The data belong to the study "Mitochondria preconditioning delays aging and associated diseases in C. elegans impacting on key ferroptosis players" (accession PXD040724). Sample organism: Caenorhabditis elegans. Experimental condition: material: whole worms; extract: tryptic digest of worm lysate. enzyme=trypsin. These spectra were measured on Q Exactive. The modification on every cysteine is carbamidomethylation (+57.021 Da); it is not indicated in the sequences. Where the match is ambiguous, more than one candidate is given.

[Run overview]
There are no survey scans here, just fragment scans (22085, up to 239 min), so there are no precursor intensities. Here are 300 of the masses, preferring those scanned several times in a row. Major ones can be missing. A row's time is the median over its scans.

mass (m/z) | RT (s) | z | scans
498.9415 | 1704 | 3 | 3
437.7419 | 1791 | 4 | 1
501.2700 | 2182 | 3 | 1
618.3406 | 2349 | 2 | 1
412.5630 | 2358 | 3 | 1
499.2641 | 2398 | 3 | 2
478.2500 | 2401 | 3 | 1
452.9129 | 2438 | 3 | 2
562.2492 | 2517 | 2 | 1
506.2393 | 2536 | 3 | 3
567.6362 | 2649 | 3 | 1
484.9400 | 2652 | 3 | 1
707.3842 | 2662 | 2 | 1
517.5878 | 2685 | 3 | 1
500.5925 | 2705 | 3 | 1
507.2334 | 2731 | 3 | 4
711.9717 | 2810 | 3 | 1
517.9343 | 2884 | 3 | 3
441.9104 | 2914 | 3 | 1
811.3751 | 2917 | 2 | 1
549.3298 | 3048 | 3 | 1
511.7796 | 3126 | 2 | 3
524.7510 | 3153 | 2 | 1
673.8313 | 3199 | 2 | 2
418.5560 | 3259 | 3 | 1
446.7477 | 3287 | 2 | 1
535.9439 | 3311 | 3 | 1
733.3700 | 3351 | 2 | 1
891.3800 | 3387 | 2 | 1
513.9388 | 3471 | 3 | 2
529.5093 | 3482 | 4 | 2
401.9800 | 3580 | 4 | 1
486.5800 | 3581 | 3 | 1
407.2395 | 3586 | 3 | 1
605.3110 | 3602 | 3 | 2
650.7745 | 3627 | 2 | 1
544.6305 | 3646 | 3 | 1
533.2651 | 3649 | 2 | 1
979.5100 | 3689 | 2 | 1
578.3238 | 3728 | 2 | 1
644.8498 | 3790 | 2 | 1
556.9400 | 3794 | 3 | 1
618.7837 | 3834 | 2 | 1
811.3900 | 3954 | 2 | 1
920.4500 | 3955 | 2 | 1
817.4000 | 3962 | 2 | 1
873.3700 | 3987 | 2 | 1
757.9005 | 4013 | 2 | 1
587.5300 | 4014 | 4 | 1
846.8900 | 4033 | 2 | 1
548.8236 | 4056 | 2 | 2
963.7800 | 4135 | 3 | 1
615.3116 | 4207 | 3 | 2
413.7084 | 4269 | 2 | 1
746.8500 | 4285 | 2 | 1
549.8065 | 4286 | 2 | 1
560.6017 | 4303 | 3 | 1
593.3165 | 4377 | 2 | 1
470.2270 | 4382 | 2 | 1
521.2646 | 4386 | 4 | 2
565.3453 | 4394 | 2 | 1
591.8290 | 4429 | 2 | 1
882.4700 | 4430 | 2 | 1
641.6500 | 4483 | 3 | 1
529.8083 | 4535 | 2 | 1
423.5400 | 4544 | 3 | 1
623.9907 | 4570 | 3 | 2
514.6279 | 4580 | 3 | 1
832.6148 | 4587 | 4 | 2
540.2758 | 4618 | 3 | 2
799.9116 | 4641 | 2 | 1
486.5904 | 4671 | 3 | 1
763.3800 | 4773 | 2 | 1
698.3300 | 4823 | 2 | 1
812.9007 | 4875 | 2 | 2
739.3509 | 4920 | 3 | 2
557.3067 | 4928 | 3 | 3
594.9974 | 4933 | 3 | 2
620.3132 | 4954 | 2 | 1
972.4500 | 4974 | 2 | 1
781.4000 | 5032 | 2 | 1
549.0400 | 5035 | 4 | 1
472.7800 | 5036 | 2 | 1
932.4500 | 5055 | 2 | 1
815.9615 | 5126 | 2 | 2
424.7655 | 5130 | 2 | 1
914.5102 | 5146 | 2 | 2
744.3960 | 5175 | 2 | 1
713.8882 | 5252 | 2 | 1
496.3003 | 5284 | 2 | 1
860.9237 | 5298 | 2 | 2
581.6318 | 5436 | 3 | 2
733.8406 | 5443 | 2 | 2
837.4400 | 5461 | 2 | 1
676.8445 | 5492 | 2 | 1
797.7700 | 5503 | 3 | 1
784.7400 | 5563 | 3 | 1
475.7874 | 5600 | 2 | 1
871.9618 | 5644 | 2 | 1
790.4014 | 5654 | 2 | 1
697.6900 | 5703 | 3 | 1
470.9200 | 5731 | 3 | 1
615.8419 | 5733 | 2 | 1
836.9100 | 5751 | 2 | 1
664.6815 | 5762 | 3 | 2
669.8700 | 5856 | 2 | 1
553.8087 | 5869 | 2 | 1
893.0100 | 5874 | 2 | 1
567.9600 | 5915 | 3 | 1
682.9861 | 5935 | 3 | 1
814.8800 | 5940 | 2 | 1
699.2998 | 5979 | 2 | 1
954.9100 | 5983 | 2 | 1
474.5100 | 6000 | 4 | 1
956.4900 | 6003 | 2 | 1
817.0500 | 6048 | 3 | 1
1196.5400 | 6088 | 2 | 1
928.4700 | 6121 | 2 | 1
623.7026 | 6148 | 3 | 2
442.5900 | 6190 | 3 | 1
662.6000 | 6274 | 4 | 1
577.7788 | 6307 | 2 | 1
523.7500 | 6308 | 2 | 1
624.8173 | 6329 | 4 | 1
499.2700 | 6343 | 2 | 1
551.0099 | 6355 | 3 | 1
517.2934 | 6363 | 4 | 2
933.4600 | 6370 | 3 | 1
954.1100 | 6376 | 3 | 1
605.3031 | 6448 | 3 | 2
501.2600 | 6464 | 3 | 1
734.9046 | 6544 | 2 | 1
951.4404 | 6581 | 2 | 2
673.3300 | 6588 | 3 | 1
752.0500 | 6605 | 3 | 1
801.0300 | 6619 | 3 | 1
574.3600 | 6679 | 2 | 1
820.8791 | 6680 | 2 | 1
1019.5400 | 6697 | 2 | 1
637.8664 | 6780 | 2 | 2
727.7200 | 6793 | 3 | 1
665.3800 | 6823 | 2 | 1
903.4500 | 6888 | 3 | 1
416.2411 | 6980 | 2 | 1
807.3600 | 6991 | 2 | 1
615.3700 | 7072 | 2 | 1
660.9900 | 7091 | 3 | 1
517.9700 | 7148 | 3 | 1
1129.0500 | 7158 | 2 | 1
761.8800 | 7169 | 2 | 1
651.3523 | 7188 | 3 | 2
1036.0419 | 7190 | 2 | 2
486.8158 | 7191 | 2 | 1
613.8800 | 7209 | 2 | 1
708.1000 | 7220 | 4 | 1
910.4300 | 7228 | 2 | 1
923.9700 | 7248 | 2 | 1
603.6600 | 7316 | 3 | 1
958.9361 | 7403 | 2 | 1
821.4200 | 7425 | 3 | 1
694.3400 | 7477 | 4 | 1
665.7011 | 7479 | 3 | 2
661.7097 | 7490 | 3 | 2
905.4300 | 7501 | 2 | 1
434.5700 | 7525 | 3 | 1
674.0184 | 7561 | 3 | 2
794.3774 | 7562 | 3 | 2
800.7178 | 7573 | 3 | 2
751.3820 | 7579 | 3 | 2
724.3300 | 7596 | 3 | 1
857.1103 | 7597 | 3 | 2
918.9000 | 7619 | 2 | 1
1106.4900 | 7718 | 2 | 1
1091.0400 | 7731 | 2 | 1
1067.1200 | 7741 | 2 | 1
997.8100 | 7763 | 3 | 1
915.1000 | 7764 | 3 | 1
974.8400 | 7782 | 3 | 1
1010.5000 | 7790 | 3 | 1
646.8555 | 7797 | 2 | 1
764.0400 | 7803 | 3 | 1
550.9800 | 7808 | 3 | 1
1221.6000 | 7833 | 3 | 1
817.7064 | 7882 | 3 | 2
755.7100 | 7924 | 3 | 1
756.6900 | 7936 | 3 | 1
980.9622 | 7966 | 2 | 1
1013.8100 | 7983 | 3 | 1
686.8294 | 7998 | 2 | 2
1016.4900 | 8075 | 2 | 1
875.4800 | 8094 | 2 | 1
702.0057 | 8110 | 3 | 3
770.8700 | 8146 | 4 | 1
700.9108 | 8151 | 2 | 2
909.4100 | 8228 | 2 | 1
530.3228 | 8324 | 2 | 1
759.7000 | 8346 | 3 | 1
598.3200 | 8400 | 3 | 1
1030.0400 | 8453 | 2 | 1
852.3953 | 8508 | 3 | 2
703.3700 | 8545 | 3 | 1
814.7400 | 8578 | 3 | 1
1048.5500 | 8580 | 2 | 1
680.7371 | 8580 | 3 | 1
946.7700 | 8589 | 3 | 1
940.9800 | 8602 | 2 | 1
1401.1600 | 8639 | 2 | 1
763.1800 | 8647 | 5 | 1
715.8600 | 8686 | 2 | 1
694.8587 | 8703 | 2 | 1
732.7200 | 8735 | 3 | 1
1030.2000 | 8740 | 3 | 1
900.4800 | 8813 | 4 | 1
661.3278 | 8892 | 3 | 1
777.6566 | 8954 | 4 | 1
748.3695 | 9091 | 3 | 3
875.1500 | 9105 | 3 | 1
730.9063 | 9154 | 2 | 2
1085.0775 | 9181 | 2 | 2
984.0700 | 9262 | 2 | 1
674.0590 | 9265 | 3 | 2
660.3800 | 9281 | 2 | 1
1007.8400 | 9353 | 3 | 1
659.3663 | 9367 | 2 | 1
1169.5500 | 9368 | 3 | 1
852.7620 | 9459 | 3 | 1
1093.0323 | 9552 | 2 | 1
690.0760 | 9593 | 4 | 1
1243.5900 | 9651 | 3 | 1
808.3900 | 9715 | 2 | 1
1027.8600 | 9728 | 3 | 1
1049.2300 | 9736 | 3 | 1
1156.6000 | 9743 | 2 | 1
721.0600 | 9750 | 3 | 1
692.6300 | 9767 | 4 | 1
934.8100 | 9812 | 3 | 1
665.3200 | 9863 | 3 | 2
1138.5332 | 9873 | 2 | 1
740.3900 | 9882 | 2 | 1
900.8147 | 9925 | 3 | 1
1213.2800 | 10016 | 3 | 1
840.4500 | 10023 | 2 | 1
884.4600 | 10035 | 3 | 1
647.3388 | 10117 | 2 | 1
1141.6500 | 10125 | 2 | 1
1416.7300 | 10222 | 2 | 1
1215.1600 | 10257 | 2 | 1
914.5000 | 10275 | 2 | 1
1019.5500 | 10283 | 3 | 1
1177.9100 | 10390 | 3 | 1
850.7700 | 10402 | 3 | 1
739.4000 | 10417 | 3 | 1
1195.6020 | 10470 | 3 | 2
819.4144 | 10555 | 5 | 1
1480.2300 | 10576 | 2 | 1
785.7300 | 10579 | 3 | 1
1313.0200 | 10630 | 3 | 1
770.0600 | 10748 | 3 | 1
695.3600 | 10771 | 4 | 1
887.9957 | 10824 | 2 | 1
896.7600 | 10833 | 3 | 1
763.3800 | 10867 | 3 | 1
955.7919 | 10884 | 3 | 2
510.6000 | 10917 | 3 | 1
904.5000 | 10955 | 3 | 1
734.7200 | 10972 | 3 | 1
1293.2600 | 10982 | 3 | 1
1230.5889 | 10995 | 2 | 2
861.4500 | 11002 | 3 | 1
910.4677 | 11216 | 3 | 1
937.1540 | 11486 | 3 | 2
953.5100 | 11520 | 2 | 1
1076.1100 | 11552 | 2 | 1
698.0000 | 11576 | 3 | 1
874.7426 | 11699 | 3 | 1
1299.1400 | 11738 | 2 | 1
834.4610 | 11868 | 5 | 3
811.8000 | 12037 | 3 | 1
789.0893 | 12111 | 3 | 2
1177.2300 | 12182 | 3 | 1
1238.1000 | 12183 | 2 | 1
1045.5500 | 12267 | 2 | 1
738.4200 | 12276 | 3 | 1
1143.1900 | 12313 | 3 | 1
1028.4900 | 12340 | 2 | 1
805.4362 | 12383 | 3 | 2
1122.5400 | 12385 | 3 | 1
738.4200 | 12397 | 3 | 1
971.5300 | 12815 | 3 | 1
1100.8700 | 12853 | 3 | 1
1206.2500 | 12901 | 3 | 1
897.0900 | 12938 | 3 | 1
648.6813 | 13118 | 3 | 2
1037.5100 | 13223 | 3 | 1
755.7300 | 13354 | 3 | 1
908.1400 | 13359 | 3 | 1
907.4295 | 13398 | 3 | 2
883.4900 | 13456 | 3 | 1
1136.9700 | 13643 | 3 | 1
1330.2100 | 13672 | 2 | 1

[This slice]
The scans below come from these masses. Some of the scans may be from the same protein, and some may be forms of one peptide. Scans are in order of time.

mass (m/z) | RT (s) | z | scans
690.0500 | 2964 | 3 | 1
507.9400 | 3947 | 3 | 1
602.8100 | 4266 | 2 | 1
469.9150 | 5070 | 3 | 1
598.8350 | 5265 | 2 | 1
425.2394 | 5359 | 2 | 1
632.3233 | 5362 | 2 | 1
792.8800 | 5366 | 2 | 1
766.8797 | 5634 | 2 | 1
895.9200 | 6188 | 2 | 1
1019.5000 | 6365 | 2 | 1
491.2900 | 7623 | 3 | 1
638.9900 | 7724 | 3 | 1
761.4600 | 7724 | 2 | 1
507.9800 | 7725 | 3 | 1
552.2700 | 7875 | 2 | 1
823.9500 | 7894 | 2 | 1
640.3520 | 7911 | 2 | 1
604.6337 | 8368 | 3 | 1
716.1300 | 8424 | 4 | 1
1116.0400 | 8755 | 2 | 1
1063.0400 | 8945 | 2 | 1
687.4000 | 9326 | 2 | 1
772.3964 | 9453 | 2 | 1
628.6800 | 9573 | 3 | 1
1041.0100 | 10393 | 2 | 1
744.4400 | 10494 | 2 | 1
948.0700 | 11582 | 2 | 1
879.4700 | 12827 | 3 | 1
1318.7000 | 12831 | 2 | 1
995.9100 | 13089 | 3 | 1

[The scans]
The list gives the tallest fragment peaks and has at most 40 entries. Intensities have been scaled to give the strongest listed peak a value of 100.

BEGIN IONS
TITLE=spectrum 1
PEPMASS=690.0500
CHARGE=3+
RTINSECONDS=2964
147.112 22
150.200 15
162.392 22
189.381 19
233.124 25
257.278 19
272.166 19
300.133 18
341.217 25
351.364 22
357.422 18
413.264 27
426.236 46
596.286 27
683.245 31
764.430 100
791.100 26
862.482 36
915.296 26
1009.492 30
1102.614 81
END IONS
Ions assigned:
147.112 y1
341.217 y3
426.236 internal PEAK
764.430 y16²⁺
862.482 y18²⁺
1102.614 y12
Possible sequences:
#1 ASGQPVPEAKPAPSAAPVAPPK with an M+1 precursor (60%)

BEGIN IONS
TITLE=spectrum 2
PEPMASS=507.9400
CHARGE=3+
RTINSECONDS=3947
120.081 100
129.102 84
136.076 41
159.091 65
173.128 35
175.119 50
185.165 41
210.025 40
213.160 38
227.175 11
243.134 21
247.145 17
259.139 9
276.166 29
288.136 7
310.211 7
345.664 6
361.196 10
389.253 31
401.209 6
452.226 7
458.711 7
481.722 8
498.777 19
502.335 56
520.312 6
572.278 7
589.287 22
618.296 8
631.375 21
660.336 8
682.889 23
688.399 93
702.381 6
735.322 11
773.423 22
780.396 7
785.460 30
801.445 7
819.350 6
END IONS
Ions assigned:
120.081 immonium F
175.119 y1
259.139 y2-NH3
276.166 y2
389.253 y3
502.335 y4
631.375 y5
688.399 y6
735.322 b6
Possible sequences:
#1 FQKDESVGELITR (90%)

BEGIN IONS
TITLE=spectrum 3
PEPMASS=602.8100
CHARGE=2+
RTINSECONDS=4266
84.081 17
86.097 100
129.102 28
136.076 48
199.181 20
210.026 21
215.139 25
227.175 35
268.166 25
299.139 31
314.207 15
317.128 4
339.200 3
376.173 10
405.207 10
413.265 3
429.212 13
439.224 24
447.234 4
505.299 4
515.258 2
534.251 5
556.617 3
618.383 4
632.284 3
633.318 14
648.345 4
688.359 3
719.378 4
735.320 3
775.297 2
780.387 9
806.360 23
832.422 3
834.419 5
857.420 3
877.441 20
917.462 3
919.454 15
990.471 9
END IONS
Ions assigned:
84.081 immonium K-NH3
86.097 immonium L/I
129.102 y1-H2O
215.139 b2
268.166 b3-H2O
447.234 y4
735.320 y6
806.360 y7
919.454 y8
990.471 y9
Possible sequences:
#1 LTAIAQCWGGK (99%)

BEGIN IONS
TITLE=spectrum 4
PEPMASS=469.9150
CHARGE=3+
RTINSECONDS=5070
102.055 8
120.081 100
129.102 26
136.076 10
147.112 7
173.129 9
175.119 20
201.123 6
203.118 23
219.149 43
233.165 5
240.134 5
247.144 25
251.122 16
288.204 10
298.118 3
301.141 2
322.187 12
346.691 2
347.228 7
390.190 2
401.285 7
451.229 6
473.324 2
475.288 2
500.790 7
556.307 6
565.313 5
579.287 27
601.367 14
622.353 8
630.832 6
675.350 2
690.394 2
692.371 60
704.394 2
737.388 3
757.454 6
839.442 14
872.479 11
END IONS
Ions assigned:
102.055 immonium E
120.081 immonium F
175.119 y1
251.122 a2
288.204 y2
401.285 y3
500.790 y9²⁺
556.307 y10-H2O²⁺
565.313 y10²⁺
601.367 y5
630.832 y11²⁺
757.454 y7
872.479 y8
Possible sequences:
#1 FMEKDGVEAILR (99%)
Probable co-eluting peptide: VFLQEFR/2 at m/z 469.76, with b2 247.144, y2 322.187, y3 451.229, y4 579.287, y5 692.371, y6 839.442

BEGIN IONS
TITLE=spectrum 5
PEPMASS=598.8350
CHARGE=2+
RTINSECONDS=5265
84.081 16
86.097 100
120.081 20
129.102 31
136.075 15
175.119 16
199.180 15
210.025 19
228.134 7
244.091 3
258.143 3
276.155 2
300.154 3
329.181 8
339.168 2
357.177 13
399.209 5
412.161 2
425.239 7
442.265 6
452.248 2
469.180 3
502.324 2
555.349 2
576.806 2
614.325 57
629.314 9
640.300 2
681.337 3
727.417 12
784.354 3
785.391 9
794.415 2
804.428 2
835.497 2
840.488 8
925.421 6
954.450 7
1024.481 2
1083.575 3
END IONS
Ions assigned:
86.097 immonium L/I
175.119 y1
228.134 b3
244.091 internal GGE
300.154 internal GEL
329.181 a4
339.168 b4-H2O
357.177 b4
452.248 b5-H2O
614.325 y5
840.488 y7
1083.575 y10
Possible sequences:
#1 LGGELLPQVDR (99%)

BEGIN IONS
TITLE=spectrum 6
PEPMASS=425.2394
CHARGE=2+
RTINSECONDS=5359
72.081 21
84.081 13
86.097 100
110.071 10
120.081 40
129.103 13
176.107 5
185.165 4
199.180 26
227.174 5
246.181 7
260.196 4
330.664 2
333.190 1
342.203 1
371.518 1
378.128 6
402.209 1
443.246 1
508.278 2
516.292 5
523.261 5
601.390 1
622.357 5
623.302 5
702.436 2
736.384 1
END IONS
Ions assigned:
72.081 immonium V
84.081 immonium K-NH3
86.097 immonium L/I
120.081 immonium F
129.103 y1-H2O
199.180 a2
227.174 b2
246.181 y2
342.203 b3
378.128 internal DFD
508.278 y4
623.302 y5
736.384 y6
Possible sequences:
#1 LLDFDVK (98%)

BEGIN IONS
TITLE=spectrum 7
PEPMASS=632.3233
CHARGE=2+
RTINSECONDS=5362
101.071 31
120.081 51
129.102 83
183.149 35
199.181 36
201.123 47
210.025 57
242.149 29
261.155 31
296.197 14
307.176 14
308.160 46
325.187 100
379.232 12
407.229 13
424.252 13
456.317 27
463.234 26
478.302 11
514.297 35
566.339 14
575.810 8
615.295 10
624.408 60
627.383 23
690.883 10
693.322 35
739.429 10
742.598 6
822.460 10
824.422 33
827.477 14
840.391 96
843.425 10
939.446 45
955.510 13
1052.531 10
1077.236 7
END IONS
Ions assigned:
120.081 immonium F
129.102 y1-H2O
261.155 y2
307.176 b3-H2O
308.160 b3-NH3
325.187 b3
407.229 b4-NH3
424.252 b4
463.234 y4
693.322 y6
840.391 y7
939.446 y8
1052.531 y9
Possible sequences:
#1 NPLVFTEAMNK (99%)
Probable co-eluting peptide: RQPALQQFTTVLPAQAK/3 at m/z 633.03, with y5 514.297, b5 566.339, y6 627.383, b7 822.460

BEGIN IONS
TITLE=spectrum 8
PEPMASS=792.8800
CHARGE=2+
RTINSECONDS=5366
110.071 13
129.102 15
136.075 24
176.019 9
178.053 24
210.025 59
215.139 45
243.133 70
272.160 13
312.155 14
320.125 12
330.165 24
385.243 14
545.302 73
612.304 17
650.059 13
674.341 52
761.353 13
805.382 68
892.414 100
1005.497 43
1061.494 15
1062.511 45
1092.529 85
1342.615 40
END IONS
Ions assigned:
136.075 immonium Y
215.139 a2
243.133 b2
312.155 b3-H2O
330.165 b3
545.302 y5
674.341 y6
805.382 y7
892.414 y8
1005.497 y9
1092.529 y10
1342.615 y12
Possible sequences:
#1 LESYSLSMEPVSSR (99%)

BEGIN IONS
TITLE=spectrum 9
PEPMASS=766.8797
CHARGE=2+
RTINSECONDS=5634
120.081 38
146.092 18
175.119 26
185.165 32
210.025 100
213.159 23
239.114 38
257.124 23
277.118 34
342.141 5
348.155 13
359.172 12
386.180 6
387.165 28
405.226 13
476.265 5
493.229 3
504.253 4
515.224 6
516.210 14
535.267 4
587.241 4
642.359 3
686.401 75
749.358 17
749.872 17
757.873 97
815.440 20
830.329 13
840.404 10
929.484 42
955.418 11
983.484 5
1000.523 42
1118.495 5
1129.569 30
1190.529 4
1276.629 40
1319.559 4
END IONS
Ions assigned:
120.081 immonium F
175.119 y1
239.114 b2-H2O
257.124 b2
277.118 internal FE
348.155 internal FEA
386.180 b3-H2O
387.165 b3-NH3
405.226 y3
476.265 y4
515.224 b4-H2O
516.210 b4-NH3
587.241 b5-NH3
686.401 y6
757.873 p-H2O²⁺
815.440 y7
830.329 b7-NH3
929.484 y8
1000.523 y9
1129.569 y10
1276.629 y11
Possible sequences:
#1 QQFEANEPLAMVR (99%)

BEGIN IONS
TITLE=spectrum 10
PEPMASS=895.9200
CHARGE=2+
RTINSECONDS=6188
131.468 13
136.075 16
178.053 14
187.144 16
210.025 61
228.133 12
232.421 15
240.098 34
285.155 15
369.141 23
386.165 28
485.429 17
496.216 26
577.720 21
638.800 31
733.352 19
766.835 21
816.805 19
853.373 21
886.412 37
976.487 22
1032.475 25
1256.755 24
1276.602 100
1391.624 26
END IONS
Ions assigned:
136.075 immonium Y
240.098 b2-H2O
369.141 b3-NH3
386.165 b3
496.216 b4-H2O
638.800 y11²⁺
886.412 p-H2O²⁺
1032.475 y9
1276.602 y11
Possible sequences:
#1 QEQQPFGSTFCYGIK with an M+1 precursor (60%)

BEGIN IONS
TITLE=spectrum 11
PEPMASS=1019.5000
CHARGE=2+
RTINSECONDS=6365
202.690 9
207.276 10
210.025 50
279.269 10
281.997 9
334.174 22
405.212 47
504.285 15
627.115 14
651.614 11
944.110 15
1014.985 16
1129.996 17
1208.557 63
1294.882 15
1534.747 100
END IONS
Ions assigned:
334.174 b3
405.212 b4
504.285 b5
1208.557 y12
Possible sequences:
#1 GYIAVPTQPPASMSEYAAGK (60%)

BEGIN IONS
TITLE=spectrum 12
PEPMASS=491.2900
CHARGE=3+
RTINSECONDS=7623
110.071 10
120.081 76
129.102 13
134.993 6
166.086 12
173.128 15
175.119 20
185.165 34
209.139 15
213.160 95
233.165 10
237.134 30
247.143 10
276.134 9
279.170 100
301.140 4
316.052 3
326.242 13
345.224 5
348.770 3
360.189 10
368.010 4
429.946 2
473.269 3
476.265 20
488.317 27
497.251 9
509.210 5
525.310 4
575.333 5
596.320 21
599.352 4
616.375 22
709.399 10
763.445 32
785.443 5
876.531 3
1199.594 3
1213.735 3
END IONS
Ions assigned:
110.071 immonium H
120.081 immonium F
175.119 y1
185.165 internal VI-CO
209.139 a2
213.160 internal VI
237.134 b2
276.134 internal FQ
360.189 internal VPY
488.317 y4
497.251 b4
596.320 b5
599.352 y5-NH3
616.375 y5
709.399 b6
763.445 y6
876.531 y7
Possible sequences:
#1 HVPYVIFQSLLR (90%)

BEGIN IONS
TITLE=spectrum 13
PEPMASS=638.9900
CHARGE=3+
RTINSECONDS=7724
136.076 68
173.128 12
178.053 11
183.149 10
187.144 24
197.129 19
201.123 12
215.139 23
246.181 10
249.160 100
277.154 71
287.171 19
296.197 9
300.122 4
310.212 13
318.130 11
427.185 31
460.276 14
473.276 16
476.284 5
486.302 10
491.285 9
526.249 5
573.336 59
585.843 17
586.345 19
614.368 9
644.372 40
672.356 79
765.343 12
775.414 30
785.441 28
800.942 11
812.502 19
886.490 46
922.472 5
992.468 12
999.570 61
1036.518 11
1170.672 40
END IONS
Ions assigned:
287.171 y5²⁺
476.284 y4
573.336 y5
644.372 y6
765.343 b7
775.414 y7
922.472 y8
992.468 b9
1036.518 y9
Possible sequences:
#1 SKDFADTLNFMAPLSTR with an M+1 precursor (90%)

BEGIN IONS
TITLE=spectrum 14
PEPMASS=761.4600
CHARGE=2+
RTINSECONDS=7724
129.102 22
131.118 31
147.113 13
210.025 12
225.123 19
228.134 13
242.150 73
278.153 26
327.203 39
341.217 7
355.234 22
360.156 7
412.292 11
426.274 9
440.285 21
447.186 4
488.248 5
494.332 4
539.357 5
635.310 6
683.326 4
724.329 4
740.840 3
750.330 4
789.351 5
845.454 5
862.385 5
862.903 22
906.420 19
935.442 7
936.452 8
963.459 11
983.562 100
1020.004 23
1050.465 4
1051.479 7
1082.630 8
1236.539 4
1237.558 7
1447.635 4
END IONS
Ions assigned:
327.203 b3
341.217 internal LNL
412.292 a4
440.285 b4
539.357 b5
983.562 y9
1082.630 y10
Possible sequences:
#1 VLNLVPSANVILNR (60%)

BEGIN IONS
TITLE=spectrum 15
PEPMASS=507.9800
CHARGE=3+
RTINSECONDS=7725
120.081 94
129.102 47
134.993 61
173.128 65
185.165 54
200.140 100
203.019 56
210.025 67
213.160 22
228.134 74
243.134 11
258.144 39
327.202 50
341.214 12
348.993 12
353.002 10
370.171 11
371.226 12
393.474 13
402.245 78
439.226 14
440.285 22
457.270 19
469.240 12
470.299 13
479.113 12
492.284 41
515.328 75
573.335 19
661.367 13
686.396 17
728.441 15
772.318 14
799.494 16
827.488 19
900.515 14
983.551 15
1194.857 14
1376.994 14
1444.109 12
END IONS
Ions assigned:
185.165 a2
213.160 b2
327.202 b3
341.214 internal LNL
370.171 internal PSAN
402.245 y3
440.285 b4
469.240 internal PSANV
492.284 y9²⁺
515.328 y4
728.441 y6
983.551 y9
Possible sequences:
#1 VLNLVPSANVILNR (90%)

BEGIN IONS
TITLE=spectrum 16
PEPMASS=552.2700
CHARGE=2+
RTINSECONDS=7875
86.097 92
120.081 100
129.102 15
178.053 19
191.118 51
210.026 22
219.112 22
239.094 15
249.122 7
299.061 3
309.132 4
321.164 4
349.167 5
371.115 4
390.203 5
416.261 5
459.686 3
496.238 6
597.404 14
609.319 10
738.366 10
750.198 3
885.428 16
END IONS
Ions assigned:
86.097 immonium L/I
120.081 immonium F
129.102 y1-H2O
191.118 a2
219.112 b2
349.167 y3
390.203 internal FEL
496.238 y4
609.319 y5
738.366 y6
885.428 y7
Possible sequences:
#1 AFFELFSDK (90%)

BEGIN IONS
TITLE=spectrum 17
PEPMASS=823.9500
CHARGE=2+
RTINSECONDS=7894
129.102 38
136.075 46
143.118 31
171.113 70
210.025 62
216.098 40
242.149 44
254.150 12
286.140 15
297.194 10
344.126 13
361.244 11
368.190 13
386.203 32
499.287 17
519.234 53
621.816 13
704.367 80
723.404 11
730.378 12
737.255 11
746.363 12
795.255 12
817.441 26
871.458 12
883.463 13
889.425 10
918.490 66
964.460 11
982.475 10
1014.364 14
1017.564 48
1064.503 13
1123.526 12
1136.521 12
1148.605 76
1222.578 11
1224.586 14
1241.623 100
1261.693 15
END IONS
Ions assigned:
129.102 y1-H2O
143.118 a2
171.113 b2
216.098 internal SQ
242.149 internal QI
344.126 internal PMD
361.244 y3
368.190 b4-H2O
386.203 b4
499.287 b5
704.367 y6
730.378 y13-NH3²⁺
817.441 y7
918.490 y8
1017.564 y9
1148.605 y10
1261.693 y11
Possible sequences:
#1 VASQIMVTLPMDTLK (99%)

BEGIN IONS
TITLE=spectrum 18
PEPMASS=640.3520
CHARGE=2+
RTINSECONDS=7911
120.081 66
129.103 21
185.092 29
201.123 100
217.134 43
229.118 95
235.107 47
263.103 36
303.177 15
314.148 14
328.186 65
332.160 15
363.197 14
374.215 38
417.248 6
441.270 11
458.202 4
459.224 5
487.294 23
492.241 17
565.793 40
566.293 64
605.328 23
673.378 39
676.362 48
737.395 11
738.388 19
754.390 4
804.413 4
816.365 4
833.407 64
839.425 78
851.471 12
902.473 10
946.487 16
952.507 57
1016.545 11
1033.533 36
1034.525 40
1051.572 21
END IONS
Ions assigned:
201.123 a2
229.118 b2
235.107 internal YA
328.186 b3
363.197 y3
441.270 b4
492.241 y4
605.328 y5
676.362 y6
839.425 y7
952.507 y8
1051.572 y9
Possible sequences:
#1 DIVLYALESTR (99%)
Probable co-eluting peptide: FPSICWLAAGR/2 at m/z 639.33, with y3 303.177, b3 332.160, y4 374.215, y6 673.378, y7 833.407, y8 946.487

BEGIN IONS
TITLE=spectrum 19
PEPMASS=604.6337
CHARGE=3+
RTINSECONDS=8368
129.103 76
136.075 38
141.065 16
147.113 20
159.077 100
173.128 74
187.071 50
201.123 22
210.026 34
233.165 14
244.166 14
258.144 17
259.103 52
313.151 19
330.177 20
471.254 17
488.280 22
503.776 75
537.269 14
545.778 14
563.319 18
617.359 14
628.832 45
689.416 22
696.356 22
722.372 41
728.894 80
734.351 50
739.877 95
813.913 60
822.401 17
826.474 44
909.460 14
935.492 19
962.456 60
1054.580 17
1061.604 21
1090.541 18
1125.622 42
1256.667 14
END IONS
Ions assigned:
129.103 y1-H2O
147.113 y1
159.077 a2
187.071 b2
258.144 y2-NH3
471.254 y4-NH3
488.280 y4
537.269 y9-NH3²⁺
545.778 y9²⁺
696.356 y12²⁺
734.351 y6
739.877 y13²⁺
962.456 y8
1090.541 y9
Possible sequences:
#1 DAFSTSIKDLMDNVQK (99%)

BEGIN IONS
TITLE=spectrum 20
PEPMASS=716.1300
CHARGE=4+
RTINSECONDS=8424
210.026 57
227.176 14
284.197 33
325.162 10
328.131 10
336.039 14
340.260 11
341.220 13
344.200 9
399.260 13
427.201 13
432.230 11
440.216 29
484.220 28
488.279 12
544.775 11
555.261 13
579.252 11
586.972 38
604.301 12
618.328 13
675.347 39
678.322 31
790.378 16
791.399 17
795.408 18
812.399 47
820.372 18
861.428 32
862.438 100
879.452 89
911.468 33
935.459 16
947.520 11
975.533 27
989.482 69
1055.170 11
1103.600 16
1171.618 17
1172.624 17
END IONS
Ions assigned:
284.197 internal AVL
440.216 internal PAAEA
579.252 b6
604.301 y5
675.347 y6
678.322 b7
791.399 b8
795.408 y14²⁺
812.399 y7
862.438 b9
879.452 y16²⁺
911.468 y8
975.533 b10
1103.600 b11
1171.618 y10
1172.624 b23²⁺
Possible sequences:
#1 ASDPHAVLALQPAAEAFFLVHASQQNK with an M+1 precursor (99%)

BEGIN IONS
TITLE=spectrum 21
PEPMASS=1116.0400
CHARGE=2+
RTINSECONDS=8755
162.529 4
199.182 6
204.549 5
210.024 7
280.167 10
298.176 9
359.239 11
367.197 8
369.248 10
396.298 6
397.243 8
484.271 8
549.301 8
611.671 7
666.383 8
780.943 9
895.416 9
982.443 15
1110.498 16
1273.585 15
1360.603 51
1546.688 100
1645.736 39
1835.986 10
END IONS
Ions assigned:
280.167 internal LSP-H2O
298.176 internal LSP
359.239 y3
367.197 b4-H2O
397.243 internal PSLV
666.383 b7-H2O
895.416 y7
982.443 y8
1110.498 y9
1273.585 y10
1360.603 y11
1546.688 y12
1645.736 y13
Possible sequences:
#1 SLSPSLVWSYQSYEEDALR with an M+1 precursor (90%)

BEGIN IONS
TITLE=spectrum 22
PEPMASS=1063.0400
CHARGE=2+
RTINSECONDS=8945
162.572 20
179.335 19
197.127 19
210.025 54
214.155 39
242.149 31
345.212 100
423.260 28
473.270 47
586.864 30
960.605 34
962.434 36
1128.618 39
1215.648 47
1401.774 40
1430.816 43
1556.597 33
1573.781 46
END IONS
Ions assigned:
214.155 a2
242.149 b2
345.212 y3
473.270 y5
1128.618 y11
1215.648 y12
1401.774 y14
1573.781 y16
Possible sequences:
#1 QIYFGDSVSDVQSILGAPTK (90%)

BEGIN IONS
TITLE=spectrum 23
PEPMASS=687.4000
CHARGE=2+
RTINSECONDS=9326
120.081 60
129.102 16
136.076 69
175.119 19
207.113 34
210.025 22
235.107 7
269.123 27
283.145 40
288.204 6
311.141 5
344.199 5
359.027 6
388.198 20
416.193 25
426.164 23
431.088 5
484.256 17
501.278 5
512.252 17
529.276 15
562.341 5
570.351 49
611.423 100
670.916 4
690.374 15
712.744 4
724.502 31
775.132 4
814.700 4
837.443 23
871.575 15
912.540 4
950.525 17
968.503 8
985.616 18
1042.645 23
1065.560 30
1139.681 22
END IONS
Ions assigned:
120.081 immonium F
136.076 immonium Y
175.119 y1
207.113 a2
235.107 b2
269.123 internal PGN
288.204 y2
416.193 internal PGNF
529.276 internal PGNFL
570.351 y10²⁺
611.423 y5
724.502 y6
871.575 y7
985.616 y8
1042.645 y9
1139.681 y10
Possible sequences:
#1 AYPGNFLPLILR (99%)
Probable co-eluting peptide: FYDLFDSSLLR/2 at m/z 688.35, with b2 311.141, b3 426.164, y6 690.374, y7 837.443, y8 950.525, y9 1065.560

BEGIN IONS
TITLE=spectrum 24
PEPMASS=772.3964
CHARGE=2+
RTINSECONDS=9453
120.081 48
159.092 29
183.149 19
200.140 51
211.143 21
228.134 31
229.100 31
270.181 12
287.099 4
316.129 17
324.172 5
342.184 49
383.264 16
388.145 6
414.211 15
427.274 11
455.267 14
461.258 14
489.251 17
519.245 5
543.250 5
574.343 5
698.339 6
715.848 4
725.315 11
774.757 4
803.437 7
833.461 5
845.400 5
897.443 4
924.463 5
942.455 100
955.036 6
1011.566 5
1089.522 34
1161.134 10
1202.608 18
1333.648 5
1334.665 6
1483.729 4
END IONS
Ions assigned:
120.081 immonium F
183.149 a2
200.140 y2-H2O
211.143 b2
229.100 internal PM
324.172 b3-H2O
342.184 b3
427.274 a4
455.267 b4
489.251 internal PMLF
698.339 y6
715.848 y12²⁺
725.315 internal PFTYTD
845.400 y7
942.455 y8
1089.522 y9
1202.608 y10
1333.648 y11
Possible sequences:
#1 LPMLFPFTYTDAK (99%)

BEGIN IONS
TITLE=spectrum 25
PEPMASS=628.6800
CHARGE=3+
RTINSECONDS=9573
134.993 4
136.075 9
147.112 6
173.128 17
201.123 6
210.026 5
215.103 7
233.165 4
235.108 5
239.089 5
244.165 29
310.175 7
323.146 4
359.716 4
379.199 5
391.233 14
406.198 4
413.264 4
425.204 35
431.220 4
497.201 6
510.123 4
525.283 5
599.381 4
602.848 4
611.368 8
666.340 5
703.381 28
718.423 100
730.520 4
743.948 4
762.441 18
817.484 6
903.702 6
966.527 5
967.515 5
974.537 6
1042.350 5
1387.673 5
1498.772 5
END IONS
Ions assigned:
136.075 immonium Y
147.112 y1
244.165 y2
406.198 internal YEI
497.201 internal GFYE
525.283 y9-H2O²⁺
599.381 y5
703.381 b6
762.441 y6
966.527 y8
974.537 b9
Possible sequences:
#1 KQLDAFLTGFYEIIPK with an M+1 precursor (90%)

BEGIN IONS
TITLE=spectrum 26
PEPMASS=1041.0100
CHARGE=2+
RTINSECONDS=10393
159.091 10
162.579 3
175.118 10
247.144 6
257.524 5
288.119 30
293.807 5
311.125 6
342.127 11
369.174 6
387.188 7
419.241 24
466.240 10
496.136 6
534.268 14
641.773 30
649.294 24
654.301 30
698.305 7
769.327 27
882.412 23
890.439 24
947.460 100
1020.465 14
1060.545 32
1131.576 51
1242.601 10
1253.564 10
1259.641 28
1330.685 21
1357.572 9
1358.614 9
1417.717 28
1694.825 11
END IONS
Ions assigned:
175.118 y1
247.144 internal VF
288.119 b3
369.174 b4-H2O
387.188 b4
419.241 y3
534.268 y4
649.294 y5
890.439 y8
947.460 y9
1020.465 b10
1060.545 y10
1131.576 y11
1242.601 y12-NH3
1259.641 y12
1330.685 y13
1417.717 y14
Possible sequences:
#1 SAEVFESAQAIGGALDDLMR with an M+1 precursor (99%)

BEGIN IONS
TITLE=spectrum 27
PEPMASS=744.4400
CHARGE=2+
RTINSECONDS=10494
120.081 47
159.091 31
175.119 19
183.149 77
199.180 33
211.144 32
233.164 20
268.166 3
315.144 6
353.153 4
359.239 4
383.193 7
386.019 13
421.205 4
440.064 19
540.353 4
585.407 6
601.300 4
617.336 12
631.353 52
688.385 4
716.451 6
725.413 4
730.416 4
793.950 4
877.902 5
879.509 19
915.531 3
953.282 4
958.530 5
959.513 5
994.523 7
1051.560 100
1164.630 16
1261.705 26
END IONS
Ions assigned:
175.119 y1
183.149 internal LP-CO
199.180 a2
211.144 internal LP
268.166 internal PIG
359.239 y3
383.193 internal PIGD
585.407 y5
631.353 y11²⁺
716.451 y6
879.509 y7
994.523 y8
1051.560 y9
1164.630 y10
1261.705 y11
Possible sequences:
#1 ILPIGDYMLLIAR (99%)

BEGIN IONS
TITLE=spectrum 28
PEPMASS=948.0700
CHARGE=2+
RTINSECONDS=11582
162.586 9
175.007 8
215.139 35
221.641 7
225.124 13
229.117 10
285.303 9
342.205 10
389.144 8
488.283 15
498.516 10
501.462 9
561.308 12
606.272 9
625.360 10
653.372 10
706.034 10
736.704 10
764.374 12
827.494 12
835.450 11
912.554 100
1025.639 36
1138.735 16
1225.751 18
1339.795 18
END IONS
Ions assigned:
215.139 b2
229.117 internal VE
342.205 internal LVE
488.283 y4
912.554 y8
1025.639 y9
1225.751 y11
1339.795 y12
Possible sequences:
#1 TLVELNSIIPTLLNLNK (90%)

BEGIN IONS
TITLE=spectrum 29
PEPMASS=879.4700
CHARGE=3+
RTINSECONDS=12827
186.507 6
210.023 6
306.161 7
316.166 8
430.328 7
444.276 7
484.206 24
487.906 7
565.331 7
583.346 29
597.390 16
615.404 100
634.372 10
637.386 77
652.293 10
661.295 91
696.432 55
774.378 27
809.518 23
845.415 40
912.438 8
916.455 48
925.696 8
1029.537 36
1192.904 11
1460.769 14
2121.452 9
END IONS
Ions assigned:
306.161 y2
316.166 internal PAF
484.206 internal PDGVD
565.331 b6-H2O
583.346 b6
661.295 y5
696.432 b7
774.378 y6
809.518 b8
845.415 y7
916.455 y8
1029.537 y9
Possible sequences:
#1 AILGDIIIPDGVDPAFLAALPEEMR (90%)

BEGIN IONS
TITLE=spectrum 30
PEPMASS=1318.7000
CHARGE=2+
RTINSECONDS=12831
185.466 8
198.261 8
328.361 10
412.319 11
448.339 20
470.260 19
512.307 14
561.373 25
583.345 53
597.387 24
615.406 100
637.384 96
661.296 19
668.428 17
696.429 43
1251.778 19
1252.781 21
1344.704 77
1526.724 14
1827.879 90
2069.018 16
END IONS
The same neutral mass as scan 29, in a different charge state and at about the same time. Shared peaks include scan 29's b6, b7 and y5.
Ions assigned:
470.260 b5
583.345 b6
661.296 y5
696.429 b7
1344.704 y12
1827.879 y17
Possible sequences:
#1 AILGDIIIPDGVDPAFLAALPEEMR (90%)

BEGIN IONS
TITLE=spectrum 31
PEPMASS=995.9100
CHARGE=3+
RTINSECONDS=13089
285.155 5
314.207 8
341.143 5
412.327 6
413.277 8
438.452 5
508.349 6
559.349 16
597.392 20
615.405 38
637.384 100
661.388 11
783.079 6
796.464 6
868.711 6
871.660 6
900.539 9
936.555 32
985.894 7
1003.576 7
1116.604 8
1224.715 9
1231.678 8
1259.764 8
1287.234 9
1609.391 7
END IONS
Ions assigned:
314.207 b3
413.277 b4
508.349 b5-H2O
559.349 y5
661.388 y13²⁺
796.464 y15²⁺
900.539 y8
1224.715 b11
1287.234 y24²⁺
Possible sequences:
#1 SIIVILDLLDEIGRNPPAGVELVPTLTK (90%)

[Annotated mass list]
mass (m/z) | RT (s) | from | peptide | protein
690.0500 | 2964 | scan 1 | ASGQPVPEAKPAPSAAPVAPPK with an M+1 precursor (uncertain) | ubxn-1, if the peptide is right
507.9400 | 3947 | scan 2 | FQKDESVGELITR | eel-1
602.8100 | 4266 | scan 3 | LTAIAQCWGGK | eel-1
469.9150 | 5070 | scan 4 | FMEKDGVEAILR | eel-1
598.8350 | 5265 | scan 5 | LGGELLPQVDR | eel-1
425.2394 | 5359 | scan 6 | LLDFDVK | eel-1
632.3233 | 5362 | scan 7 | NPLVFTEAMNK | eel-1
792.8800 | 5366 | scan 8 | LESYSLSMEPVSSR | eel-1
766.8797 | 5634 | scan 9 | QQFEANEPLAMVR | ubxn-1
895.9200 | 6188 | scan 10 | QEQQPFGSTFCYGIK with an M+1 precursor (uncertain) | T01G9.2, if the peptide is right
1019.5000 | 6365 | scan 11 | GYIAVPTQPPASMSEYAAGK (uncertain) | eel-1, if the peptide is right
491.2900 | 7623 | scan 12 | HVPYVIFQSLLR | eel-1
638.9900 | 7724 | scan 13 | SKDFADTLNFMAPLSTR with an M+1 precursor | eel-1
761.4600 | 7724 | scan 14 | VLNLVPSANVILNR (uncertain) | ubxn-1, if the peptide is right
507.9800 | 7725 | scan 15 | VLNLVPSANVILNR | ubxn-1
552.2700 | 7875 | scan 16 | AFFELFSDK | eel-1
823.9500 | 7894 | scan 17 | VASQIMVTLPMDTLK | eel-1
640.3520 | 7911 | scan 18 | DIVLYALESTR | eel-1
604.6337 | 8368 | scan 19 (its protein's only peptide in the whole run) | DAFSTSIKDLMDNVQK | ubh-2 (rests on one peptide)
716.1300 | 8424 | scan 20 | ASDPHAVLALQPAAEAFFLVHASQQNK with an M+1 precursor | eel-1
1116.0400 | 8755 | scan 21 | SLSPSLVWSYQSYEEDALR with an M+1 precursor | eel-1
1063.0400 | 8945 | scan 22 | QIYFGDSVSDVQSILGAPTK | T01G9.2
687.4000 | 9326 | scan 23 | AYPGNFLPLILR | eel-1
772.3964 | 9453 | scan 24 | LPMLFPFTYTDAK | eel-1
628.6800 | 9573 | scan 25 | KQLDAFLTGFYEIIPK with an M+1 precursor | eel-1
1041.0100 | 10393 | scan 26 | SAEVFESAQAIGGALDDLMR with an M+1 precursor | eel-1
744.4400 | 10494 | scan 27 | ILPIGDYMLLIAR | eel-1
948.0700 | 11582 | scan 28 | TLVELNSIIPTLLNLNK | eel-1
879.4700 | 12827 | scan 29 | AILGDIIIPDGVDPAFLAALPEEMR | eel-1
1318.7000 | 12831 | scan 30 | AILGDIIIPDGVDPAFLAALPEEMR | eel-1
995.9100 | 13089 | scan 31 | SIIVILDLLDEIGRNPPAGVELVPTLTK | eel-1

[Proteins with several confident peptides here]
- Scans 2, 3, 4, 5, 6, 7, 8, 12, 13, 16, 17, 18, 20, 21, 23, 24, 25, 26, 27, 28, 29, 30 and 31: 22 peptides of HECT-type E3 ubiquitin transferase (eel-1, U4PBY0). These scans cover residues 165-175, 191-203, 214-226, 653-664, 721-740, 752-779, 888-900, 1022-1038, 1268-1276, 1453-1463, 1764-1782, 1918-1929, 1986-2013, 2753-2766, 2972-2996, 3322-3333, 3404-3418, 3483-3493, 3689-3715, 3796-3802 and 4032-4047 of its 4185 residues. Scan 11 may belong here too.
- Scans 9 and 15: 2 peptides of UBX domain-containing protein 1 (ubxn-1, Q9TXH9). These scans cover residues 237-249 and 284-297 of its 299 residues. Scans 1 and 14 may belong here too.